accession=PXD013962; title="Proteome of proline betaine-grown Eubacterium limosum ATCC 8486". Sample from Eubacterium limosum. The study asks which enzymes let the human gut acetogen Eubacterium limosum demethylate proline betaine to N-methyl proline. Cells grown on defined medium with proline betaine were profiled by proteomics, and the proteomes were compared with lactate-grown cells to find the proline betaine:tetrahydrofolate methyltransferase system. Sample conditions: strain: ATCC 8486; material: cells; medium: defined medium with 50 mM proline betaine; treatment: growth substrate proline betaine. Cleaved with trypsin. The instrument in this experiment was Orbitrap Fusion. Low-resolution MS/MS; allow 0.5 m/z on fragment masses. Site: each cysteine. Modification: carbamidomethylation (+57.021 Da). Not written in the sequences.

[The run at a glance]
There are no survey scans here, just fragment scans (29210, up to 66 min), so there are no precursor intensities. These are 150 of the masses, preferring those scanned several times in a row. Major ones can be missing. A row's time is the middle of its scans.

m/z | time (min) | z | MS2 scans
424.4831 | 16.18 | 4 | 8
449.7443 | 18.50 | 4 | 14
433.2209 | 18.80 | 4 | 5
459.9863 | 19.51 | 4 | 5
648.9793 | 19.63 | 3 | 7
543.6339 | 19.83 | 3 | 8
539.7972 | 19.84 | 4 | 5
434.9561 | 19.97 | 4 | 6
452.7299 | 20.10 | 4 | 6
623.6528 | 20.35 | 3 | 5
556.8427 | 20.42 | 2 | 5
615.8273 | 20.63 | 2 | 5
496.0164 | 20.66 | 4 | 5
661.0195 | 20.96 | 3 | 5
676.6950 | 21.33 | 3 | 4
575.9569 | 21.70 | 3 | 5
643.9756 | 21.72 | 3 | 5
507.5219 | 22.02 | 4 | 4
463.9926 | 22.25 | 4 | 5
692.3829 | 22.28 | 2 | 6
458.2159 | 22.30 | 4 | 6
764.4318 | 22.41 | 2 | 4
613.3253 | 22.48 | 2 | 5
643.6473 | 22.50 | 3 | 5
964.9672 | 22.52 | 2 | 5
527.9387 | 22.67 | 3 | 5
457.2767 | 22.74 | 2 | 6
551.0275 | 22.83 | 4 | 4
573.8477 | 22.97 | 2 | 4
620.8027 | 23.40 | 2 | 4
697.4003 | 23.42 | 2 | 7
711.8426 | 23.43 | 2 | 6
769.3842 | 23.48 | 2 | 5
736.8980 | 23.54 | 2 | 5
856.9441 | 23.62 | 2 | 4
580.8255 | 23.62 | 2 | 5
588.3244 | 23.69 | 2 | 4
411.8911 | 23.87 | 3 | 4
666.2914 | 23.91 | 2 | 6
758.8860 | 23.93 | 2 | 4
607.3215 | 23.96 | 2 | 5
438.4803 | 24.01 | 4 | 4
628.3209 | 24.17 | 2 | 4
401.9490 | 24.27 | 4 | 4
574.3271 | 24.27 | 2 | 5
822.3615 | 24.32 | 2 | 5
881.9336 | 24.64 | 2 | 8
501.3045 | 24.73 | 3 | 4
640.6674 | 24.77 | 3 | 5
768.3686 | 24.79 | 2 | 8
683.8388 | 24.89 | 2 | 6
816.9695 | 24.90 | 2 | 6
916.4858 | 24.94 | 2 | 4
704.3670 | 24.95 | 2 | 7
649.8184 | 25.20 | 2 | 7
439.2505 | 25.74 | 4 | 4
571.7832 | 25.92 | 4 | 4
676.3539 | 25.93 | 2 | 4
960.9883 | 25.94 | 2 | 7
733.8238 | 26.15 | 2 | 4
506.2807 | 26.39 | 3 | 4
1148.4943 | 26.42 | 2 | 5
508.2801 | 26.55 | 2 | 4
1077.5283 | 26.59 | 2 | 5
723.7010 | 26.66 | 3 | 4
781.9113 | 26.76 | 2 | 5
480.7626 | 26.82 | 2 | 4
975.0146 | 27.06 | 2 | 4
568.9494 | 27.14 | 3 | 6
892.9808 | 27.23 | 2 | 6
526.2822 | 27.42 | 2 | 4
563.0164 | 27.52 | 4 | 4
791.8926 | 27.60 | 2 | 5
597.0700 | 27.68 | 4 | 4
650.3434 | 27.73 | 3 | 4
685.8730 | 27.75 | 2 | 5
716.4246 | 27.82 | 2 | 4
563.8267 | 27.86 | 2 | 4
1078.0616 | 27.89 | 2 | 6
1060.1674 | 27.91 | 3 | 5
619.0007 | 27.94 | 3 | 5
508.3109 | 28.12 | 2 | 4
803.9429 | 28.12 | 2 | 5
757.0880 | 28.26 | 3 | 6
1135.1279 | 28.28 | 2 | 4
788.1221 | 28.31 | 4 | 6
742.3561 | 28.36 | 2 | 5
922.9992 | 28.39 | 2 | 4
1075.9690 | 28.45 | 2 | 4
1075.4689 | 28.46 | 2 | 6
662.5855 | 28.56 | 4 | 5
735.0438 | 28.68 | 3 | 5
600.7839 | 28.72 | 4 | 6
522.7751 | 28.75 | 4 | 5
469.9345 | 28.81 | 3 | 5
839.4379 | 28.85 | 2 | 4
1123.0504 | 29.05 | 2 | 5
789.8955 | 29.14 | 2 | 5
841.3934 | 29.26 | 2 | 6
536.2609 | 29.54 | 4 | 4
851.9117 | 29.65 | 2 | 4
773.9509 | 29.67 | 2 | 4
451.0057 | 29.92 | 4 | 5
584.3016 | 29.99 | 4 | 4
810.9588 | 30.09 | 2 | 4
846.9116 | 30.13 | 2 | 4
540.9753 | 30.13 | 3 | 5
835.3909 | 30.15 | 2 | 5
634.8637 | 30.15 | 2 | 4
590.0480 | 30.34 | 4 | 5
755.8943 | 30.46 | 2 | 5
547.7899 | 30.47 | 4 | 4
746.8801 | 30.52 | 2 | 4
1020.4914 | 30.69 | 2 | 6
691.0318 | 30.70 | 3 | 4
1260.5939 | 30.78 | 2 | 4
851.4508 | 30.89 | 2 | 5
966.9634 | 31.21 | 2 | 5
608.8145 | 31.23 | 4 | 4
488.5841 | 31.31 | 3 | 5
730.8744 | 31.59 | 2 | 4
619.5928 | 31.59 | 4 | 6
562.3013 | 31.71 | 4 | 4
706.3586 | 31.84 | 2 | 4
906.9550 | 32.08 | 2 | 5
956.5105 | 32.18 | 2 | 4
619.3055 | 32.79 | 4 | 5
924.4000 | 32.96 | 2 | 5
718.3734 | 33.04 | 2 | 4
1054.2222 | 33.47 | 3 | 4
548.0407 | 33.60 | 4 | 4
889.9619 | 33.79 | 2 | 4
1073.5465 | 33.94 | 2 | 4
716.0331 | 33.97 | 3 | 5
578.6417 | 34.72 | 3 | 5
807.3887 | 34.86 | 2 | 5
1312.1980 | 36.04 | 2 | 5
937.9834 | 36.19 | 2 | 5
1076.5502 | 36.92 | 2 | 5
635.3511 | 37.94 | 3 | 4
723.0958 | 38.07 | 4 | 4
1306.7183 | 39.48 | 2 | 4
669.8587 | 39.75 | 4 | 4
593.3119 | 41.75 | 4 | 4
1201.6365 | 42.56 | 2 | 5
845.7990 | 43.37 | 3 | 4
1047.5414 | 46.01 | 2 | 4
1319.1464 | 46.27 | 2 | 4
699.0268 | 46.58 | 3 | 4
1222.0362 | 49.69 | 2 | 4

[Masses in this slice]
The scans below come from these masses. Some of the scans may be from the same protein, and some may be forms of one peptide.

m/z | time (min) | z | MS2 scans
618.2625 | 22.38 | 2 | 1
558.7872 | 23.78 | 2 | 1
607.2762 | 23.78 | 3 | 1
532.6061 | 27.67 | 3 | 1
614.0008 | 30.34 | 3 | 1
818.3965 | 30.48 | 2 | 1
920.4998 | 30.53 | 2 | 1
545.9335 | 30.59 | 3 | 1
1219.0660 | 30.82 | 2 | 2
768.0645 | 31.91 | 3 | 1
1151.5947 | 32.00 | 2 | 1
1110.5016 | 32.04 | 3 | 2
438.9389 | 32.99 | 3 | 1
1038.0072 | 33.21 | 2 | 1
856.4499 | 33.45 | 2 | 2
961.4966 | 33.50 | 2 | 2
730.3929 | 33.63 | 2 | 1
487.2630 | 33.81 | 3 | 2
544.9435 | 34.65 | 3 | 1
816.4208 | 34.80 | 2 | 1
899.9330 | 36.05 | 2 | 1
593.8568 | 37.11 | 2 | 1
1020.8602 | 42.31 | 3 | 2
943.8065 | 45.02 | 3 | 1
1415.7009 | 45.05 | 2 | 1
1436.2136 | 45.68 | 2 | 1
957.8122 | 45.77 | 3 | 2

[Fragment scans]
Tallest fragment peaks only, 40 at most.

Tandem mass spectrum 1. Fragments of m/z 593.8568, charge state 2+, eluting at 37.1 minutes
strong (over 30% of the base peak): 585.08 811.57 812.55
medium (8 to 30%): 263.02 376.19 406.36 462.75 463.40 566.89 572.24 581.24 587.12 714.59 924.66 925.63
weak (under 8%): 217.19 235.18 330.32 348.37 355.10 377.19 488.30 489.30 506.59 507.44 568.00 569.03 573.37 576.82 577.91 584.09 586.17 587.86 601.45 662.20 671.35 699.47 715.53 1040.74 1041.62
Candidates:
1. FDLPIIEVIK - 99%
Ion assignments: a2 (235.18), b2 (263.02), a3 (348.37), b3 (376.19), b3 isotope (377.19), y7^2+ (406.36), y8^2+ (462.75), y4 (488.30), precursor-H2O^2+ (585.08), y5 (601.45), a6 (671.35), b6 (699.47), y6 (714.59), y6 isotope (715.53), y7 (811.57), y7 isotope (812.55), y8 (924.66), y8 isotope (925.63), b9 (1040.74), b9 isotope (1041.62)

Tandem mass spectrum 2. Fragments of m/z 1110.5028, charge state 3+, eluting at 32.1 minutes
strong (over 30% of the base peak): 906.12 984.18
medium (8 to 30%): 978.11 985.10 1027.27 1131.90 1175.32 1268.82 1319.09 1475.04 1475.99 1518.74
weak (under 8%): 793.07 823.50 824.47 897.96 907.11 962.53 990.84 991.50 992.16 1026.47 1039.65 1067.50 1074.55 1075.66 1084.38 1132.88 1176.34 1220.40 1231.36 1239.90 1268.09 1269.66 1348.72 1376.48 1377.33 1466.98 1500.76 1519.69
Candidates:
1. SYEPTDTGESPLAGIPEWVNTTCPHCGGPAK picked at isotope +1 - 90%
Ion assignments: y8 (823.50), y16^2+ (906.12), y28-H2O^3+ or y28-NH3^3+ (978.11), y28^3+ (984.18), y19^2+ (1026.47), y10 (1084.38), y21^2+ (1131.90), y22^2+ (1175.32), y24^2+ (1268.09), y25^2+ (1319.09), b13 (1348.72), y28^2+ (1475.04), b15-H2O (1500.76), b15 (1518.74), b15 isotope (1519.69)

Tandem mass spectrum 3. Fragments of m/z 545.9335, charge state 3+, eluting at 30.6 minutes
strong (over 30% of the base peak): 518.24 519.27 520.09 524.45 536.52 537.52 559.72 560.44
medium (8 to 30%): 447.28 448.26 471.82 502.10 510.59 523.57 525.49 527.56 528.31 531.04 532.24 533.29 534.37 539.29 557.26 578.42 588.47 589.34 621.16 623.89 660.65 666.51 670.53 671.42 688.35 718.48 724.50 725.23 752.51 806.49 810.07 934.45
Candidates:
1. SIGAEVDFDIAGADQK - 90%
Ion assignments: y5 (518.24), b10^2+ (524.45), b6-H2O (539.29), b6 (557.26), b11^2+ (559.72), b12^2+ (588.47), y6 (589.34), b13^2+ (623.89), y14^2+ (718.48), b9 (934.45)

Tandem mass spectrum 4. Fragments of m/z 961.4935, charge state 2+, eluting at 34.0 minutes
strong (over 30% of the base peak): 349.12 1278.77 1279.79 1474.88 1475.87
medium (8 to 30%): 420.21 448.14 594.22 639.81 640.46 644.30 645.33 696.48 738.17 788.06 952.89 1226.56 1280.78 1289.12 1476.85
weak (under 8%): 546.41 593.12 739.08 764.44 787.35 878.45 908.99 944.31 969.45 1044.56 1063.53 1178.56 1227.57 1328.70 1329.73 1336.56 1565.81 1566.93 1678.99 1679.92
Candidates:
1. CGMVPVPEDQLPLELPK - 90%
Ion assignments: b3 (349.12), a4 (420.21), b4 (448.14), y11^2+ (639.81), b6 (644.30), b6 isotope (645.33), y6 (696.48), y13^2+ (738.17), y14^2+ (787.35), b11 (1226.56), b11 isotope (1227.57), y11 (1278.77), y11 isotope (1279.79), y13 (1474.88), y13 isotope (1475.87), b14 (1565.81), b14 isotope (1566.93), b15 (1678.99), b15 isotope (1679.92)

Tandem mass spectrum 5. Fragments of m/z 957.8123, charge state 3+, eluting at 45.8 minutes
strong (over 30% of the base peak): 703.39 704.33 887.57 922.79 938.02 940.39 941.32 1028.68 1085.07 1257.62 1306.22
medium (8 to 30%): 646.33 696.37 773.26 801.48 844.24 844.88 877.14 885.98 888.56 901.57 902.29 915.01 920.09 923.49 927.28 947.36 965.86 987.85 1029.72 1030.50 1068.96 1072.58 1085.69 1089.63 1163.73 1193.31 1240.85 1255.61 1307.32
Candidates:
1. LNPQEISNEMVCSIANLAALGVDGIDK - 60%
Ion assignments: y6 (646.33), y7 (703.39), y7 isotope (704.33), b15^2+ (844.24), y9 (887.57), y9 isotope (888.56), b19^2+ (1028.68), b20^2+ (1085.07), b11 (1255.61)

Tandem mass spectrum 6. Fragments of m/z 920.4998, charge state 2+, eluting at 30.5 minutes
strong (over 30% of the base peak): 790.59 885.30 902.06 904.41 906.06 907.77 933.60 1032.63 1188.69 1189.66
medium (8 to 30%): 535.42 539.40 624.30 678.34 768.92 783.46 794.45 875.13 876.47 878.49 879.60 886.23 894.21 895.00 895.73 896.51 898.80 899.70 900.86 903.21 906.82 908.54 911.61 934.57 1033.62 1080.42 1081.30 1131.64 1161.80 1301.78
Candidates:
1. FLYDIGVVPTAEPYKK - 90%
Ion assignments: y4 (535.42), b4 (539.40), a5 (624.30), y14^2+ (790.59), precursor-H2O^2+ (911.61), y8 (933.60), y8 isotope (934.57), y9 (1032.63), y9 isotope (1033.62), y10 (1131.64), y11 (1188.69), y11 isotope (1189.66), y12 (1301.78)

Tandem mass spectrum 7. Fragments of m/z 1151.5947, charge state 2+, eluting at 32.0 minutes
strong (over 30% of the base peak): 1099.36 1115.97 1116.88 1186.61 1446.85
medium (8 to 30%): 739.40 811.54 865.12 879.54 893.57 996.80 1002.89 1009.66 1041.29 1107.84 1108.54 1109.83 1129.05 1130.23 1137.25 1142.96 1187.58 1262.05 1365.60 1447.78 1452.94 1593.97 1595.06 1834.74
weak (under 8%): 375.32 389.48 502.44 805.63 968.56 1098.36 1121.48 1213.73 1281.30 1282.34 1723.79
Candidates:
1. FYGLVEFPYPSGAGLHVGHVR - 90%
Ion assignments: y19^2+ (996.80), y10 (1002.89), precursor-H2O^2+ (1142.96), y12 (1186.61), y12 isotope (1187.58), b10 (1213.73), y14 (1446.85), y14 isotope (1447.78), y15 (1593.97), y15 isotope (1595.06)

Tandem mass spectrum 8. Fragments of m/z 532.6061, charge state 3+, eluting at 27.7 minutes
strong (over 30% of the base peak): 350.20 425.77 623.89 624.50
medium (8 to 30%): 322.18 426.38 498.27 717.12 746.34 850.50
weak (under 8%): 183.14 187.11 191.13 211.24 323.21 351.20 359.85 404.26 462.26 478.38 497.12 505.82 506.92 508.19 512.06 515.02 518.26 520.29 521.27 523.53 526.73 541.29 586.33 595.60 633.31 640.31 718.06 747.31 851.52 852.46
Candidates:
1. YWGEPIPIVHCPK - 99%
Ion assignments: a2 or y8^3+ (322.18), b2 (350.20), b2 isotope (351.20), y7^2+ (425.77), a4 (508.19), precursor-H2O^3+ (526.73), y4 (541.29), y10^2+ (595.60), y11^2+ (623.89), b5 (633.31), y5 (640.31), y12^2+ (717.12), b6 (746.34), b6 isotope (747.31), y7 (850.50), y7 isotope (851.52)

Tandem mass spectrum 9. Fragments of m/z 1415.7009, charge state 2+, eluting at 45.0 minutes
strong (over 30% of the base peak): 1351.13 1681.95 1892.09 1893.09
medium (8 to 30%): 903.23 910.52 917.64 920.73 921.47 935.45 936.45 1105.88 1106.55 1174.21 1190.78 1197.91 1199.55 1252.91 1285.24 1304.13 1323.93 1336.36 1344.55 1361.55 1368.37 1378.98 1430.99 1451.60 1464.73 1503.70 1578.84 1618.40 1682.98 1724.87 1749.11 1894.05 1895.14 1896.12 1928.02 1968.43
Candidates:
1. MEGFNVLFPIGWDAFGLPTENYAIK picked at isotope +1 - 90%
Ion assignments: a8 (910.52), y8-H2O (917.64), b8-H2O (920.73), b8-NH3 (921.47), y8 (935.45), y8 isotope (936.45), y10 (1105.88), y11 (1252.91), y12 (1323.93), y15 (1681.95), y15 isotope (1682.98), b15 (1724.87), y17 (1892.09), y17 isotope (1893.09)

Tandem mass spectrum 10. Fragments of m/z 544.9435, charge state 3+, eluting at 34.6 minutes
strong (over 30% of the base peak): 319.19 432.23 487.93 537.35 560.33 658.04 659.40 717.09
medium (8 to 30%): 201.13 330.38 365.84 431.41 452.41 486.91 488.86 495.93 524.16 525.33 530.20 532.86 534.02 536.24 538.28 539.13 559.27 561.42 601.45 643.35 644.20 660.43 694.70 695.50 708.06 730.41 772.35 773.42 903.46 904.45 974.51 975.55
Candidates:
1. TVDDVIEMAVQIN(deam)GK - 95%
Ion assignments: b2 (201.13), y3 (319.19), y6^2+ (330.38), y7^2+ (365.84), y8^2+ (431.41), y4 (432.23), b8^2+ (452.41), y9-H2O^2+ (486.91), b9^2+ (487.93), y9^2+ (495.93), b5 (530.20), b10^2+ (537.35), y5 (560.33), y5 isotope (561.42), b11^2+ (601.45), b6 (643.35), b12^2+ (658.04), y6 (659.40), y6 isotope (660.43), y13-H2O^2+ (708.06), y13^2+ (717.09), y7 (730.41), b7 (772.35), b7 isotope (773.42), b8 (903.46), b8 isotope (904.45), b9 (974.51), b9 isotope (975.55)

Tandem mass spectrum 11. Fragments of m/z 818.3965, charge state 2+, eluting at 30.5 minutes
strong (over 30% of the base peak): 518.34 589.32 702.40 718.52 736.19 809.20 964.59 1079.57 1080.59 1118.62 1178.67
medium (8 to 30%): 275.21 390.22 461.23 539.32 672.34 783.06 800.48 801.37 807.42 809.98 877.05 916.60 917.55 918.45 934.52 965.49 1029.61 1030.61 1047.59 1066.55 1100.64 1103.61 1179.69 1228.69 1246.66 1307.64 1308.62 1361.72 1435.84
Same neutral mass as scan 3, in a different charge state and at about the same time. The peaks in common include scan 3's b9, y5, y6 and y14^2+.
Candidates:
1. SIGAEVDFDIAGADQK - 99%
Ion assignments: y2 (275.21), y3 (390.22), y4 (461.23), y5 (518.34), b6-H2O (539.32), y6 (589.32), b7 (672.34), y7 (702.40), y14^2+ (718.52), y8-NH3 (800.48), precursor-H2O^2+ (809.20), b9 (934.52), y9 (964.59), y9 isotope (965.49), b10-H2O (1029.61), b10-H2O isotope (1030.61), b10 (1047.59), y10 (1079.57), y10 isotope (1080.59), b11-H2O (1100.64), b11 (1118.62), y11 (1178.67), y11 isotope (1179.69), b13-H2O (1228.69), b13 (1246.66), y12 (1307.64), y12 isotope (1308.62), b14 (1361.72), y14 (1435.84)

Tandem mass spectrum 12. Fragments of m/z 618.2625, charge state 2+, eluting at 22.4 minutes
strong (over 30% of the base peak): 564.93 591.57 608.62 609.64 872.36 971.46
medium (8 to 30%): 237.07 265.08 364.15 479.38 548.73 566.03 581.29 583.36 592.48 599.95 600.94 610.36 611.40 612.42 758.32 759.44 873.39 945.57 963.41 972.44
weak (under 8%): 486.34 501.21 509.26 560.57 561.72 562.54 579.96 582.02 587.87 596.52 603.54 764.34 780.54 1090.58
Candidates:
1. TYVNFCSGCK - 99%
Ion assignments: a2 (237.07), b2 (265.08), y3 or b3 (364.15), y8^2+ (486.34), precursor-H2O^2+ (609.64), y5 (611.40), y6 (758.32), y7 (872.36), y7 isotope (873.39), y8 (971.46), y8 isotope (972.44)

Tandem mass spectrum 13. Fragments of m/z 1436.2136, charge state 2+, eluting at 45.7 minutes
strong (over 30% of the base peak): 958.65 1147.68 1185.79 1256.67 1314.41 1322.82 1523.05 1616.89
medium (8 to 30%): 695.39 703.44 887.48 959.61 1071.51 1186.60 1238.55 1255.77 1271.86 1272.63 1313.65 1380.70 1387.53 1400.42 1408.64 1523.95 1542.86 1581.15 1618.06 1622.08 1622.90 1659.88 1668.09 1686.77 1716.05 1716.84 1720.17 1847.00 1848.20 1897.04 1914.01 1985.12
Candidates:
1. LNPQEISNEMVCSIANLAALGVDGIDK - 90%
Ion assignments: b6 (695.39), y7 (703.44), y9 (887.48), y10 (958.65), y10 isotope (959.61), y12 (1185.79), y12 isotope (1186.60), b11-NH3 (1238.55), b11 (1255.77), y13 (1256.67), y25^2+ (1322.82), y16 (1616.89), y16 isotope (1618.06), b15 (1686.77), y17 (1716.05), y18 (1847.00), b17-NH3 (1897.04), b17 (1914.01), b18 (1985.12)

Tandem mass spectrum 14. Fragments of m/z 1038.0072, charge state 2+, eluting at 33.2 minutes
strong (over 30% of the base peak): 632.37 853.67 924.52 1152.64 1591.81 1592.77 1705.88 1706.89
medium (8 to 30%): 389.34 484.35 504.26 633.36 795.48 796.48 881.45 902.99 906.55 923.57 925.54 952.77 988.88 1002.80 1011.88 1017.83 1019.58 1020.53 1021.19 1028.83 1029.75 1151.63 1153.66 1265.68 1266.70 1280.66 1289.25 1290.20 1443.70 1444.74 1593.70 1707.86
Candidates:
1. GNVVNPNDIIDEYGADTLR - 99%
Ion assignments: y3 (389.34), b5 (484.35), y4 (504.26), y6 (632.37), y6 isotope (633.36), y7 (795.48), y15^2+ (853.67), y16^2+ (902.99), b9-NH3 or y8-H2O (906.55), b9 (923.57), y8 (924.52), y8 isotope (925.54), y17^2+ (952.77), b10-NH3 (1019.58), b10-NH3 isotope (1020.53), precursor-H2O^2+ (1028.83), b11 (1151.63), y10 (1152.64), y10 isotope (1153.66), y11 (1265.68), y11 isotope (1266.70), b12 (1280.66), b13 (1443.70), b13 isotope (1444.74), y14 (1591.81), y14 isotope (1592.77), y15 (1705.88), y15 isotope (1706.89)

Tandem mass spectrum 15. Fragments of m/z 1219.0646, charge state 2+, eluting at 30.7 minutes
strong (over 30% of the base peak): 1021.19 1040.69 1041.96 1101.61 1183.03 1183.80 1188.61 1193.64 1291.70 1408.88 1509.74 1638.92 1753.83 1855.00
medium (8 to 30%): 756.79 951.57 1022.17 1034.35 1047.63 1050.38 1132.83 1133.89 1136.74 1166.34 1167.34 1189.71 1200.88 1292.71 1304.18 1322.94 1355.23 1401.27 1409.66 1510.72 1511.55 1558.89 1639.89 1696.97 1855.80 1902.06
Candidates:
1. LQEIVTDETGYSPELESMMHK - 90%
Ion assignments: y18^2+ (1034.35), y9 (1101.61), y10 (1188.61), y10 isotope (1189.71), y12 (1408.88), y13 (1509.74), y13 isotope (1510.72), y14 (1638.92), y14 isotope (1639.89), y15 (1753.83), y16 (1855.00), y16 isotope (1855.80)

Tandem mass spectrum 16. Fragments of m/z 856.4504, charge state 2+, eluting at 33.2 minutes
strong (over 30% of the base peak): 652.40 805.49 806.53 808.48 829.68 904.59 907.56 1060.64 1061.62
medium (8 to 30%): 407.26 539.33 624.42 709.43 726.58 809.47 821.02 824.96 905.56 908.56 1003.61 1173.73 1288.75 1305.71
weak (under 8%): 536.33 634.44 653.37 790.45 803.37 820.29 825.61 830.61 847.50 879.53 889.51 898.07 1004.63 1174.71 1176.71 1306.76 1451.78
Against scan 6, the neutral mass is about 128.10 Da lighter. Shared peaks include scan 6's b4. Shifted by that mass: scan 6's y4 to 407.26 (y3 here), y8 to 805.49 (y7 here), y9 to 904.59 (y8 here), y10 to 1003.61 (y9 here), y11 to 1060.64 (y10 here).
Candidates:
1. FLYDIGVVPTAEPYK - 99%
Ion assignments: y3 (407.26), y4 (536.33), b4 (539.33), a5 (624.42), b5-H2O (634.44), b5 (652.40), b5 isotope (653.37), b6 (709.43), y13^2+ (726.58), b7-H2O (790.45), y7 (805.49), y7 isotope (806.53), b7 (808.48), b7 isotope (809.47), precursor-H2O^2+ (847.50), a8 (879.53), b8-H2O (889.51), y8 (904.59), y8 isotope (905.56), b8 (907.56), b8 isotope (908.56), y9 (1003.61), b9 (1004.63), y10 (1060.64), y10 isotope (1061.62), y11 (1173.73), y11 isotope (1174.71), b11 (1176.71), y12 (1288.75), b12 (1305.71), b12 isotope (1306.76), y13 (1451.78)

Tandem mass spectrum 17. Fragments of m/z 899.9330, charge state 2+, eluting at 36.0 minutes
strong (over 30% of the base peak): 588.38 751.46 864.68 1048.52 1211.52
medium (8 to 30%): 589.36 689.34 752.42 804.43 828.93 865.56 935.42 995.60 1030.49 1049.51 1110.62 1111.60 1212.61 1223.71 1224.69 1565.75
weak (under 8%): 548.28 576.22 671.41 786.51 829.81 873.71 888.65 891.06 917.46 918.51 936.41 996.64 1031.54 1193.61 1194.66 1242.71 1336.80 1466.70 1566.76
Candidates:
1. MSDEILDMIYPSAVSK - 99%
Ion assignments: a5 (548.28), b5 (576.22), y6 (588.38), y6 isotope (589.36), b6-H2O (671.41), b6 (689.34), y7 (751.46), y7 isotope (752.42), b7-H2O (786.51), b7 (804.43), y8 (864.68), y8 isotope (865.56), precursor-H2O^2+ (891.06), b8-H2O (917.46), b8-H2O isotope (918.51), b8 (935.42), b8 isotope (936.41), y9 (995.60), y9 isotope (996.64), b9-H2O (1030.49), b9 (1048.52), b9 isotope (1049.51), y10 (1110.62), y10 isotope (1111.60), b10-H2O (1193.61), b10-H2O isotope (1194.66), b10 (1211.52), b10 isotope (1212.61), y11 (1223.71), y11 isotope (1224.69), y12 (1336.80), b13 (1466.70), b14 (1565.75), b14 isotope (1566.76)

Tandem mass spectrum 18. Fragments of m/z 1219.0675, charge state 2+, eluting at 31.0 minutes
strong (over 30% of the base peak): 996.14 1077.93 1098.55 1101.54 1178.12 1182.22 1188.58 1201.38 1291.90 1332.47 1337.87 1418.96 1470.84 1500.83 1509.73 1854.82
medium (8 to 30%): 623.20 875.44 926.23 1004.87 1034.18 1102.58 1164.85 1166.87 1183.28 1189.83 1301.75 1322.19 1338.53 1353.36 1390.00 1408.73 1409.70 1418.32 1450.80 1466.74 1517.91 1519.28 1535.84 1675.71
The same precursor as scan 15 and at about the same time. The peaks in common include scan 15's y9, y10, y12, y13, y16 and y18^2+.
Candidates:
1. LQEIVTDETGYSPELESMMHK - 99%
Ion assignments: y7 (875.44), y18^2+ (1034.18), y19^2+ (1098.55), y9 (1101.54), y9 isotope (1102.58), y10 (1188.58), y12 (1408.73), y12 isotope (1409.70), y13 (1509.73), b15 (1675.71), y16 (1854.82)

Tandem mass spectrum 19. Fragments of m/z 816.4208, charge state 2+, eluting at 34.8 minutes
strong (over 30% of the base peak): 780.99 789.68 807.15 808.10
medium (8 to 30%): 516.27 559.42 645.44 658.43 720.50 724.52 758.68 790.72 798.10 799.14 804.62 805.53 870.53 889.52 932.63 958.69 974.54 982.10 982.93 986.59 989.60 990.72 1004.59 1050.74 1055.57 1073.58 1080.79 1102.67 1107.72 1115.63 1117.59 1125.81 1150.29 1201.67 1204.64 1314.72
Candidates:
1. TVDDVIEMAVQINGK - 90%
Ion assignments: y5 (559.42), y6 (658.43), precursor-H2O^2+ (807.15), b9 (974.54), y9 (989.60), y9 isotope (990.72), b10-H2O (1055.57), b10 (1073.58), y10 (1102.67), b11 or y11 (1201.67), b12 (1314.72)

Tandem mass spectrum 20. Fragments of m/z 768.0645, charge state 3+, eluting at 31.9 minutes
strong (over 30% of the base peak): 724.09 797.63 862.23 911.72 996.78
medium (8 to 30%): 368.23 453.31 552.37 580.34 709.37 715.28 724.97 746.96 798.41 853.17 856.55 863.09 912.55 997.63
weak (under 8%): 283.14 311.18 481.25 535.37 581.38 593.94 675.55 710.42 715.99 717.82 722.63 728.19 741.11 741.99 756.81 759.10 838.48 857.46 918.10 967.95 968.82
Candidates:
1. FYGLVEFPYPSGAGLHVGHVR - 90%
Ion assignments: a2 (283.14), b2 (311.18), b3 (368.23), a4 (453.31), b4 (481.25), a5 (552.37), b5 (580.34), b5 isotope (581.38), y12^2+ (593.94), y13^2+ (675.55), b6 (709.37), b6 isotope (710.42), y14^2+ (724.09), y15^2+ (797.63), b7-H2O (838.48), y16-H2O^2+ (853.17), y8-H2O or b7 (856.55), y16^2+ (862.23), y17^2+ (911.72), b17^2+ (918.10), y18^2+ (967.95), y19^2+ (996.78)

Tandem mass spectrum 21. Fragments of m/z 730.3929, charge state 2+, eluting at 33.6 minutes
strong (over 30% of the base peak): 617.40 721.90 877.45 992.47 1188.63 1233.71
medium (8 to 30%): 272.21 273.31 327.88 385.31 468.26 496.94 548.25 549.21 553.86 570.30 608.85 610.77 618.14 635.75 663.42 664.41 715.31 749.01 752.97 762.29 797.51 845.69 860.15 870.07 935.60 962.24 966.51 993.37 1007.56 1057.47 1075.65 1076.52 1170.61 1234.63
Candidates:
1. LLAGLDDVDYLPR - 99%
Ion assignments: y2 (272.21), y3 (385.31), b5 (468.26), y8^2+ (496.94), y4 (548.25), y11^2+ (617.40), y5 (663.42), y5 isotope (664.41), b8 (797.51), y7 (877.45), y8 (992.47), y8 isotope (993.37), b10 (1075.65), b10 isotope (1076.52), b11-H2O (1170.61), b11 (1188.63), y11 (1233.71), y11 isotope (1234.63)

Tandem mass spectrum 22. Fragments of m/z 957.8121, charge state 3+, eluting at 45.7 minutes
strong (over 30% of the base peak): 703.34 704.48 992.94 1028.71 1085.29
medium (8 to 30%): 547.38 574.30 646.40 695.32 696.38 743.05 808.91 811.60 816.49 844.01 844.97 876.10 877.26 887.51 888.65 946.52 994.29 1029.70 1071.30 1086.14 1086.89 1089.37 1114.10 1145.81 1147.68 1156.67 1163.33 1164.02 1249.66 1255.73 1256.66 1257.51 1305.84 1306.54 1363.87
The same neutral mass as scan 13, at another charge and at about the same time. Shared peaks include scan 13's b6, b11, y7, y9 and y13.
Candidates:
1. LNPQEISNEMVCSIANLAALGVDGIDK - 90%
Ion assignments: y5 (547.38), y6 (646.40), b6 (695.32), b6 isotope (696.38), y7 (703.34), y7 isotope (704.48), b13-H2O^2+ (743.05), y8 (816.49), b15^2+ (844.01), y9 (887.51), y9 isotope (888.65), b18^2+ (992.94), b19^2+ (1028.71), b20^2+ (1085.29), y21^2+ (1089.37), y22^2+ (1145.81), b10 (1156.67), b22^2+ (1163.33), b11 (1255.73), y13 (1256.66), y13 isotope (1257.51), b25^2+ (1305.84)

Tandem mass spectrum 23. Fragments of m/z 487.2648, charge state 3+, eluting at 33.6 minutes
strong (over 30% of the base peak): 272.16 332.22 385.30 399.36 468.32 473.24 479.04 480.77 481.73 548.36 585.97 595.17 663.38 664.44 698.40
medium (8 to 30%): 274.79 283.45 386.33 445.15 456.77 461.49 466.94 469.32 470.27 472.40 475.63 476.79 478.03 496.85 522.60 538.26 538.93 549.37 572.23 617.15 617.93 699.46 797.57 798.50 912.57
The same neutral mass as scan 21, in a different charge state and at about the same time. The peaks in common include scan 21's b5, b8, y2, y3, y4, y5 and y8^2+.
Candidates:
1. LLAGLDDVDYLPR - 99%
Ion assignments: y2 (272.16), y4^2+ (274.79), b6-H2O^2+ (283.45), y5^2+ (332.22), y3 (385.30), y3 isotope (386.33), b8^2+ (399.36), b9^2+ (456.77), b5 (468.32), b5 isotope (469.32), y8^2+ (496.85), b10^2+ (538.26), y4 (548.36), y4 isotope (549.37), b11-H2O^2+ (585.97), b11^2+ (595.17), y5 (663.38), y5 isotope (664.44), b7 (698.40), b7 isotope (699.46), b8 (797.57), b9 (912.57)

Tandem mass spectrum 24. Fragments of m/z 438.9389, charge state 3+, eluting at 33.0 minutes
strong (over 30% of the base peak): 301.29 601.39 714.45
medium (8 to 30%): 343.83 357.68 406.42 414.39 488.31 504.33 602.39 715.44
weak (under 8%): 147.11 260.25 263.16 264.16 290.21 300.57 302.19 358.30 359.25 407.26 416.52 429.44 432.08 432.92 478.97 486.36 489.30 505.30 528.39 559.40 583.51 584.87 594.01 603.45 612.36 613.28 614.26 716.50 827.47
Relative to scan 1, the neutral mass is about 128.10 Da heavier. Recurring here: that scan's y4, y5 and y7^2+. Moved by the same mass: scan 1's b3 to 504.33 (b4 here), b6 to 827.47 (b7 here).
Candidates:
1. KFDLPIIEVIK - 99%
Ion assignments: b5^2+ or y5^2+ (301.29), b6^2+ or y6^2+ (357.68), y3 (359.25), y7^2+ (406.42), b7^2+ (414.39), precursor-H2O^3+ (432.92), b8^2+ (478.97), y4 (488.31), y4 isotope (489.30), b4 (504.33), b4 isotope (505.30), b9^2+ (528.39), y5 (601.39), y5 isotope (602.39), y6 or b6 (714.45), b7 (827.47)

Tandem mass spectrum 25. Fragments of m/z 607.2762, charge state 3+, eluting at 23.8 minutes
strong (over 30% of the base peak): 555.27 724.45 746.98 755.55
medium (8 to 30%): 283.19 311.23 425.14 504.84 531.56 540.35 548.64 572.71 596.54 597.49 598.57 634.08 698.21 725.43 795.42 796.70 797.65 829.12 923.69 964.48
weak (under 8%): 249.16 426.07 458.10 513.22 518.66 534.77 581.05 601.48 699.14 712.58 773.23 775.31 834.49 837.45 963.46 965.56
Candidates:
1. YFDNKNDQALADYDK - 99%
Ion assignments: a2 (283.19), b2 (311.23), y3 (425.14), b8^2+ (513.22), y4 or b4 (540.35), b9^2+ (548.64), b10-H2O^2+ (596.54), precursor-H2O^3+ (601.48), y12^2+ or b12^2+ (698.21), y6 (724.45), y6 isotope (725.43), y13^2+ (755.55), y7 (795.42), y14^2+ (829.12), b14^2+ (837.45), y8 (923.69)

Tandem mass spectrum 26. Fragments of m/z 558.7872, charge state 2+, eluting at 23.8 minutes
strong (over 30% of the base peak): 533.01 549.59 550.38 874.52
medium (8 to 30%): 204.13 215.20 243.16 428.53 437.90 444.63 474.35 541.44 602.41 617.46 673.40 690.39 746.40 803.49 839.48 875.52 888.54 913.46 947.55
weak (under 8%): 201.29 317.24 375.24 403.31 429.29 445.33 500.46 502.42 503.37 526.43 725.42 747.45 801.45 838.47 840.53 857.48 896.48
Candidates:
1. LEQENWIGK - 99%
Ion assignments: y2 (204.13), a2 (215.20), b2 (243.16), y3 (317.24), y7^2+ (437.90), y8^2+ (502.42), precursor-H2O^2+ (549.59), y5 (617.46), y6 (746.40), y6 isotope (747.45), y7-NH3 (857.48), y7 (874.52), y7 isotope (875.52), b7-NH3 (896.48), b7 (913.46)

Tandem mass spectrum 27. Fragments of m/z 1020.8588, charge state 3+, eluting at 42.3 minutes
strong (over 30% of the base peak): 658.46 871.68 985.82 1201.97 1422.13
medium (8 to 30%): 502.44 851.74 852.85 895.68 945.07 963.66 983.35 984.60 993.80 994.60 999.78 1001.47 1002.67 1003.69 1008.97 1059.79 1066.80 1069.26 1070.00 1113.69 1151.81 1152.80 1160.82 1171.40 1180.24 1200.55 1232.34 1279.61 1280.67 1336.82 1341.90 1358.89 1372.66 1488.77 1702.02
Candidates:
1. VNAALCTQALADLFNVDCVINVGVGGAVAK picked at isotope +1 - 90%
Ion assignments: y6 (502.44), y8 (658.46), b16^2+ (851.74), y10 (871.68), y11 (984.60), b11 (1113.69), b22^2+ (1201.97), b24^2+ (1279.61), b26^2+ (1336.82), b13 (1341.90), y14 (1358.89), b27^2+ (1372.66), b28^2+ (1422.13), b14 (1488.77), b16 (1702.02)

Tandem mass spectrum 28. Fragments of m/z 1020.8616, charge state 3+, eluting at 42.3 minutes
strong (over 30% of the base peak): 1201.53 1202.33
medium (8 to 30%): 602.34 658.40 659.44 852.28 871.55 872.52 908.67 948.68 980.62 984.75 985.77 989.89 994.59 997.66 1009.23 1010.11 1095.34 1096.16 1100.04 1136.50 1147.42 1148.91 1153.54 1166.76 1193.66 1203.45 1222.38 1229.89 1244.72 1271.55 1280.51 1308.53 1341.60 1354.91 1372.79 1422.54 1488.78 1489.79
Candidates:
1. QMWENKELVEAVPDYQDLNVSVKVVK - 90%
Ion assignments: y15^2+ (852.28), y8 (872.52), y9 (985.77), b18^2+ (1095.34), b20^2+ (1201.53), y23^2+ (1308.53), b11-NH3 (1341.60)

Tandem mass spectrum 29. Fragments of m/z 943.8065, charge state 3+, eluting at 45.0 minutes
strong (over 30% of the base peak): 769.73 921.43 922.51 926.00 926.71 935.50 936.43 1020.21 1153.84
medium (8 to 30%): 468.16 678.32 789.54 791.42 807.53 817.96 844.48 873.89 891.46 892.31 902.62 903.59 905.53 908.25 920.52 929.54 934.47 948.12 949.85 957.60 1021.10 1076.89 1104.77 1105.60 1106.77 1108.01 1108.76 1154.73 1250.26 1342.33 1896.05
Candidates:
1. MEGFNVLFPIGWDAFGLPTENYAIK - 60%
Ion assignments: y8^2+ (468.16), b6 (678.32), b14^2+ (789.54), b7 (791.42), b16^2+ (891.46), b8-H2O (920.52), b8-NH3 (921.43), y8 (935.50), y8 isotope (936.43), b17^2+ (948.12), y18^2+ (1020.21), y19^2+ (1076.89), y10 (1105.60), y10 isotope (1106.77), b22^2+ (1250.26), b24^2+ (1342.33)

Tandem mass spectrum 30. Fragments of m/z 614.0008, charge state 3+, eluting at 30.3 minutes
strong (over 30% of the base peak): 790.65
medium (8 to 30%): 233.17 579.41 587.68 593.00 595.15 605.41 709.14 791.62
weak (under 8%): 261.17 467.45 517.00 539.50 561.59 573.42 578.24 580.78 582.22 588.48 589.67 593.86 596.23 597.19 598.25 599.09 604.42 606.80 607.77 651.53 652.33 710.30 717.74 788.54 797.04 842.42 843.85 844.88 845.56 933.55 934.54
Candidates:
1. FLYDIGVVPTAEPYKK - 90%
Ion assignments: a2 (233.17), b2 (261.17), y9^2+ (517.00), y11^2+ (595.15), y12^2+ (651.53), y13^2+ (709.14), y14^2+ (790.65), y8 (933.55)

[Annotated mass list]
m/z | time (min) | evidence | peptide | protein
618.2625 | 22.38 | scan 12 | TYVNFCSGCK | leuS
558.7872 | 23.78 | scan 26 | LEQENWIGK | leuS
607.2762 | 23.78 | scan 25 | YFDNKNDQALADYDK | leuS
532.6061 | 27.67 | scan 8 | YWGEPIPIVHCPK | leuS
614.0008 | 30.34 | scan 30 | FLYDIGVVPTAEPYKK | leuS
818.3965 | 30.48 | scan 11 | SIGAEVDFDIAGADQK | leuS
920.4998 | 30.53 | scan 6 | FLYDIGVVPTAEPYKK | leuS
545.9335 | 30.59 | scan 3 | SIGAEVDFDIAGADQK | leuS
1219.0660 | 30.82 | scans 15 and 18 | LQEIVTDETGYSPELESMMHK | leuS
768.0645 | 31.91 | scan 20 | FYGLVEFPYPSGAGLHVGHVR | leuS
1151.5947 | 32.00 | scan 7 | FYGLVEFPYPSGAGLHVGHVR | leuS
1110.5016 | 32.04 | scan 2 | SYEPTDTGESPLAGIPEWVNTTCPHCGGPAK picked at isotope +1 | leuS
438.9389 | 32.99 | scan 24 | KFDLPIIEVIK | leuS
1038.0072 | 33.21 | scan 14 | GNVVNPNDIIDEYGADTLR | leuS
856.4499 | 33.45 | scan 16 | FLYDIGVVPTAEPYK | leuS
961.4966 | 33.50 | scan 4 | CGMVPVPEDQLPLELPK | leuS
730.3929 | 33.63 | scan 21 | LLAGLDDVDYLPR | leuS
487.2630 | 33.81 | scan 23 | LLAGLDDVDYLPR | leuS
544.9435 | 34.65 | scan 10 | TVDDVIEMAVQIN(deam)GK | leuS
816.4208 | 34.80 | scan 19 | TVDDVIEMAVQINGK | leuS
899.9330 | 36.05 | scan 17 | MSDEILDMIYPSAVSK | Asp23/Gls24 family envelope stress response protein (A0AAC9QTZ8)
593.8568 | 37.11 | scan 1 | FDLPIIEVIK | leuS
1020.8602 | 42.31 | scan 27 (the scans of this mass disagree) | VNAALCTQALADLFNVDCVINVGVGGAVAK picked at isotope +1 | -
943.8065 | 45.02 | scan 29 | MEGFNVLFPIGWDAFGLPTENYAIK (uncertain) | leuS, if the peptide is right
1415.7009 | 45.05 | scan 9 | MEGFNVLFPIGWDAFGLPTENYAIK picked at isotope +1 | leuS
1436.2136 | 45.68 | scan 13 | LNPQEISNEMVCSIANLAALGVDGIDK | Asp23/Gls24 family envelope stress response protein (A0AAC9QTZ8)
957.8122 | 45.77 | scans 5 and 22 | LNPQEISNEMVCSIANLAALGVDGIDK | Asp23/Gls24 family envelope stress response protein (A0AAC9QTZ8)

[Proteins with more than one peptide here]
- Scans 1, 2, 3, 4, 6, 7, 8, 9, 10, 11, 12, 14, 15, 16, 18, 19, 20, 21, 23, 24, 25, 26 and 30: 17 peptides of Leucine--tRNA ligase (leuS, A0ABT5UUW2). These scans cover residues 34-54, 68-92, 154-163, 202-214, 217-241, 354-364, 427-456, 459-489, 508-522, 552-567, 587-605, 638-658 and 738-752 of its 803 residues. Scan 29 may belong here too.
- Scans 13, 17 and 22: 2 peptides of Asp23/Gls24 family envelope stress response protein (B2M23_08960, A0AAC9QTZ8). These scans cover residues 7-33 and 38-53 of its 114 residues. Scan 5 may belong here too.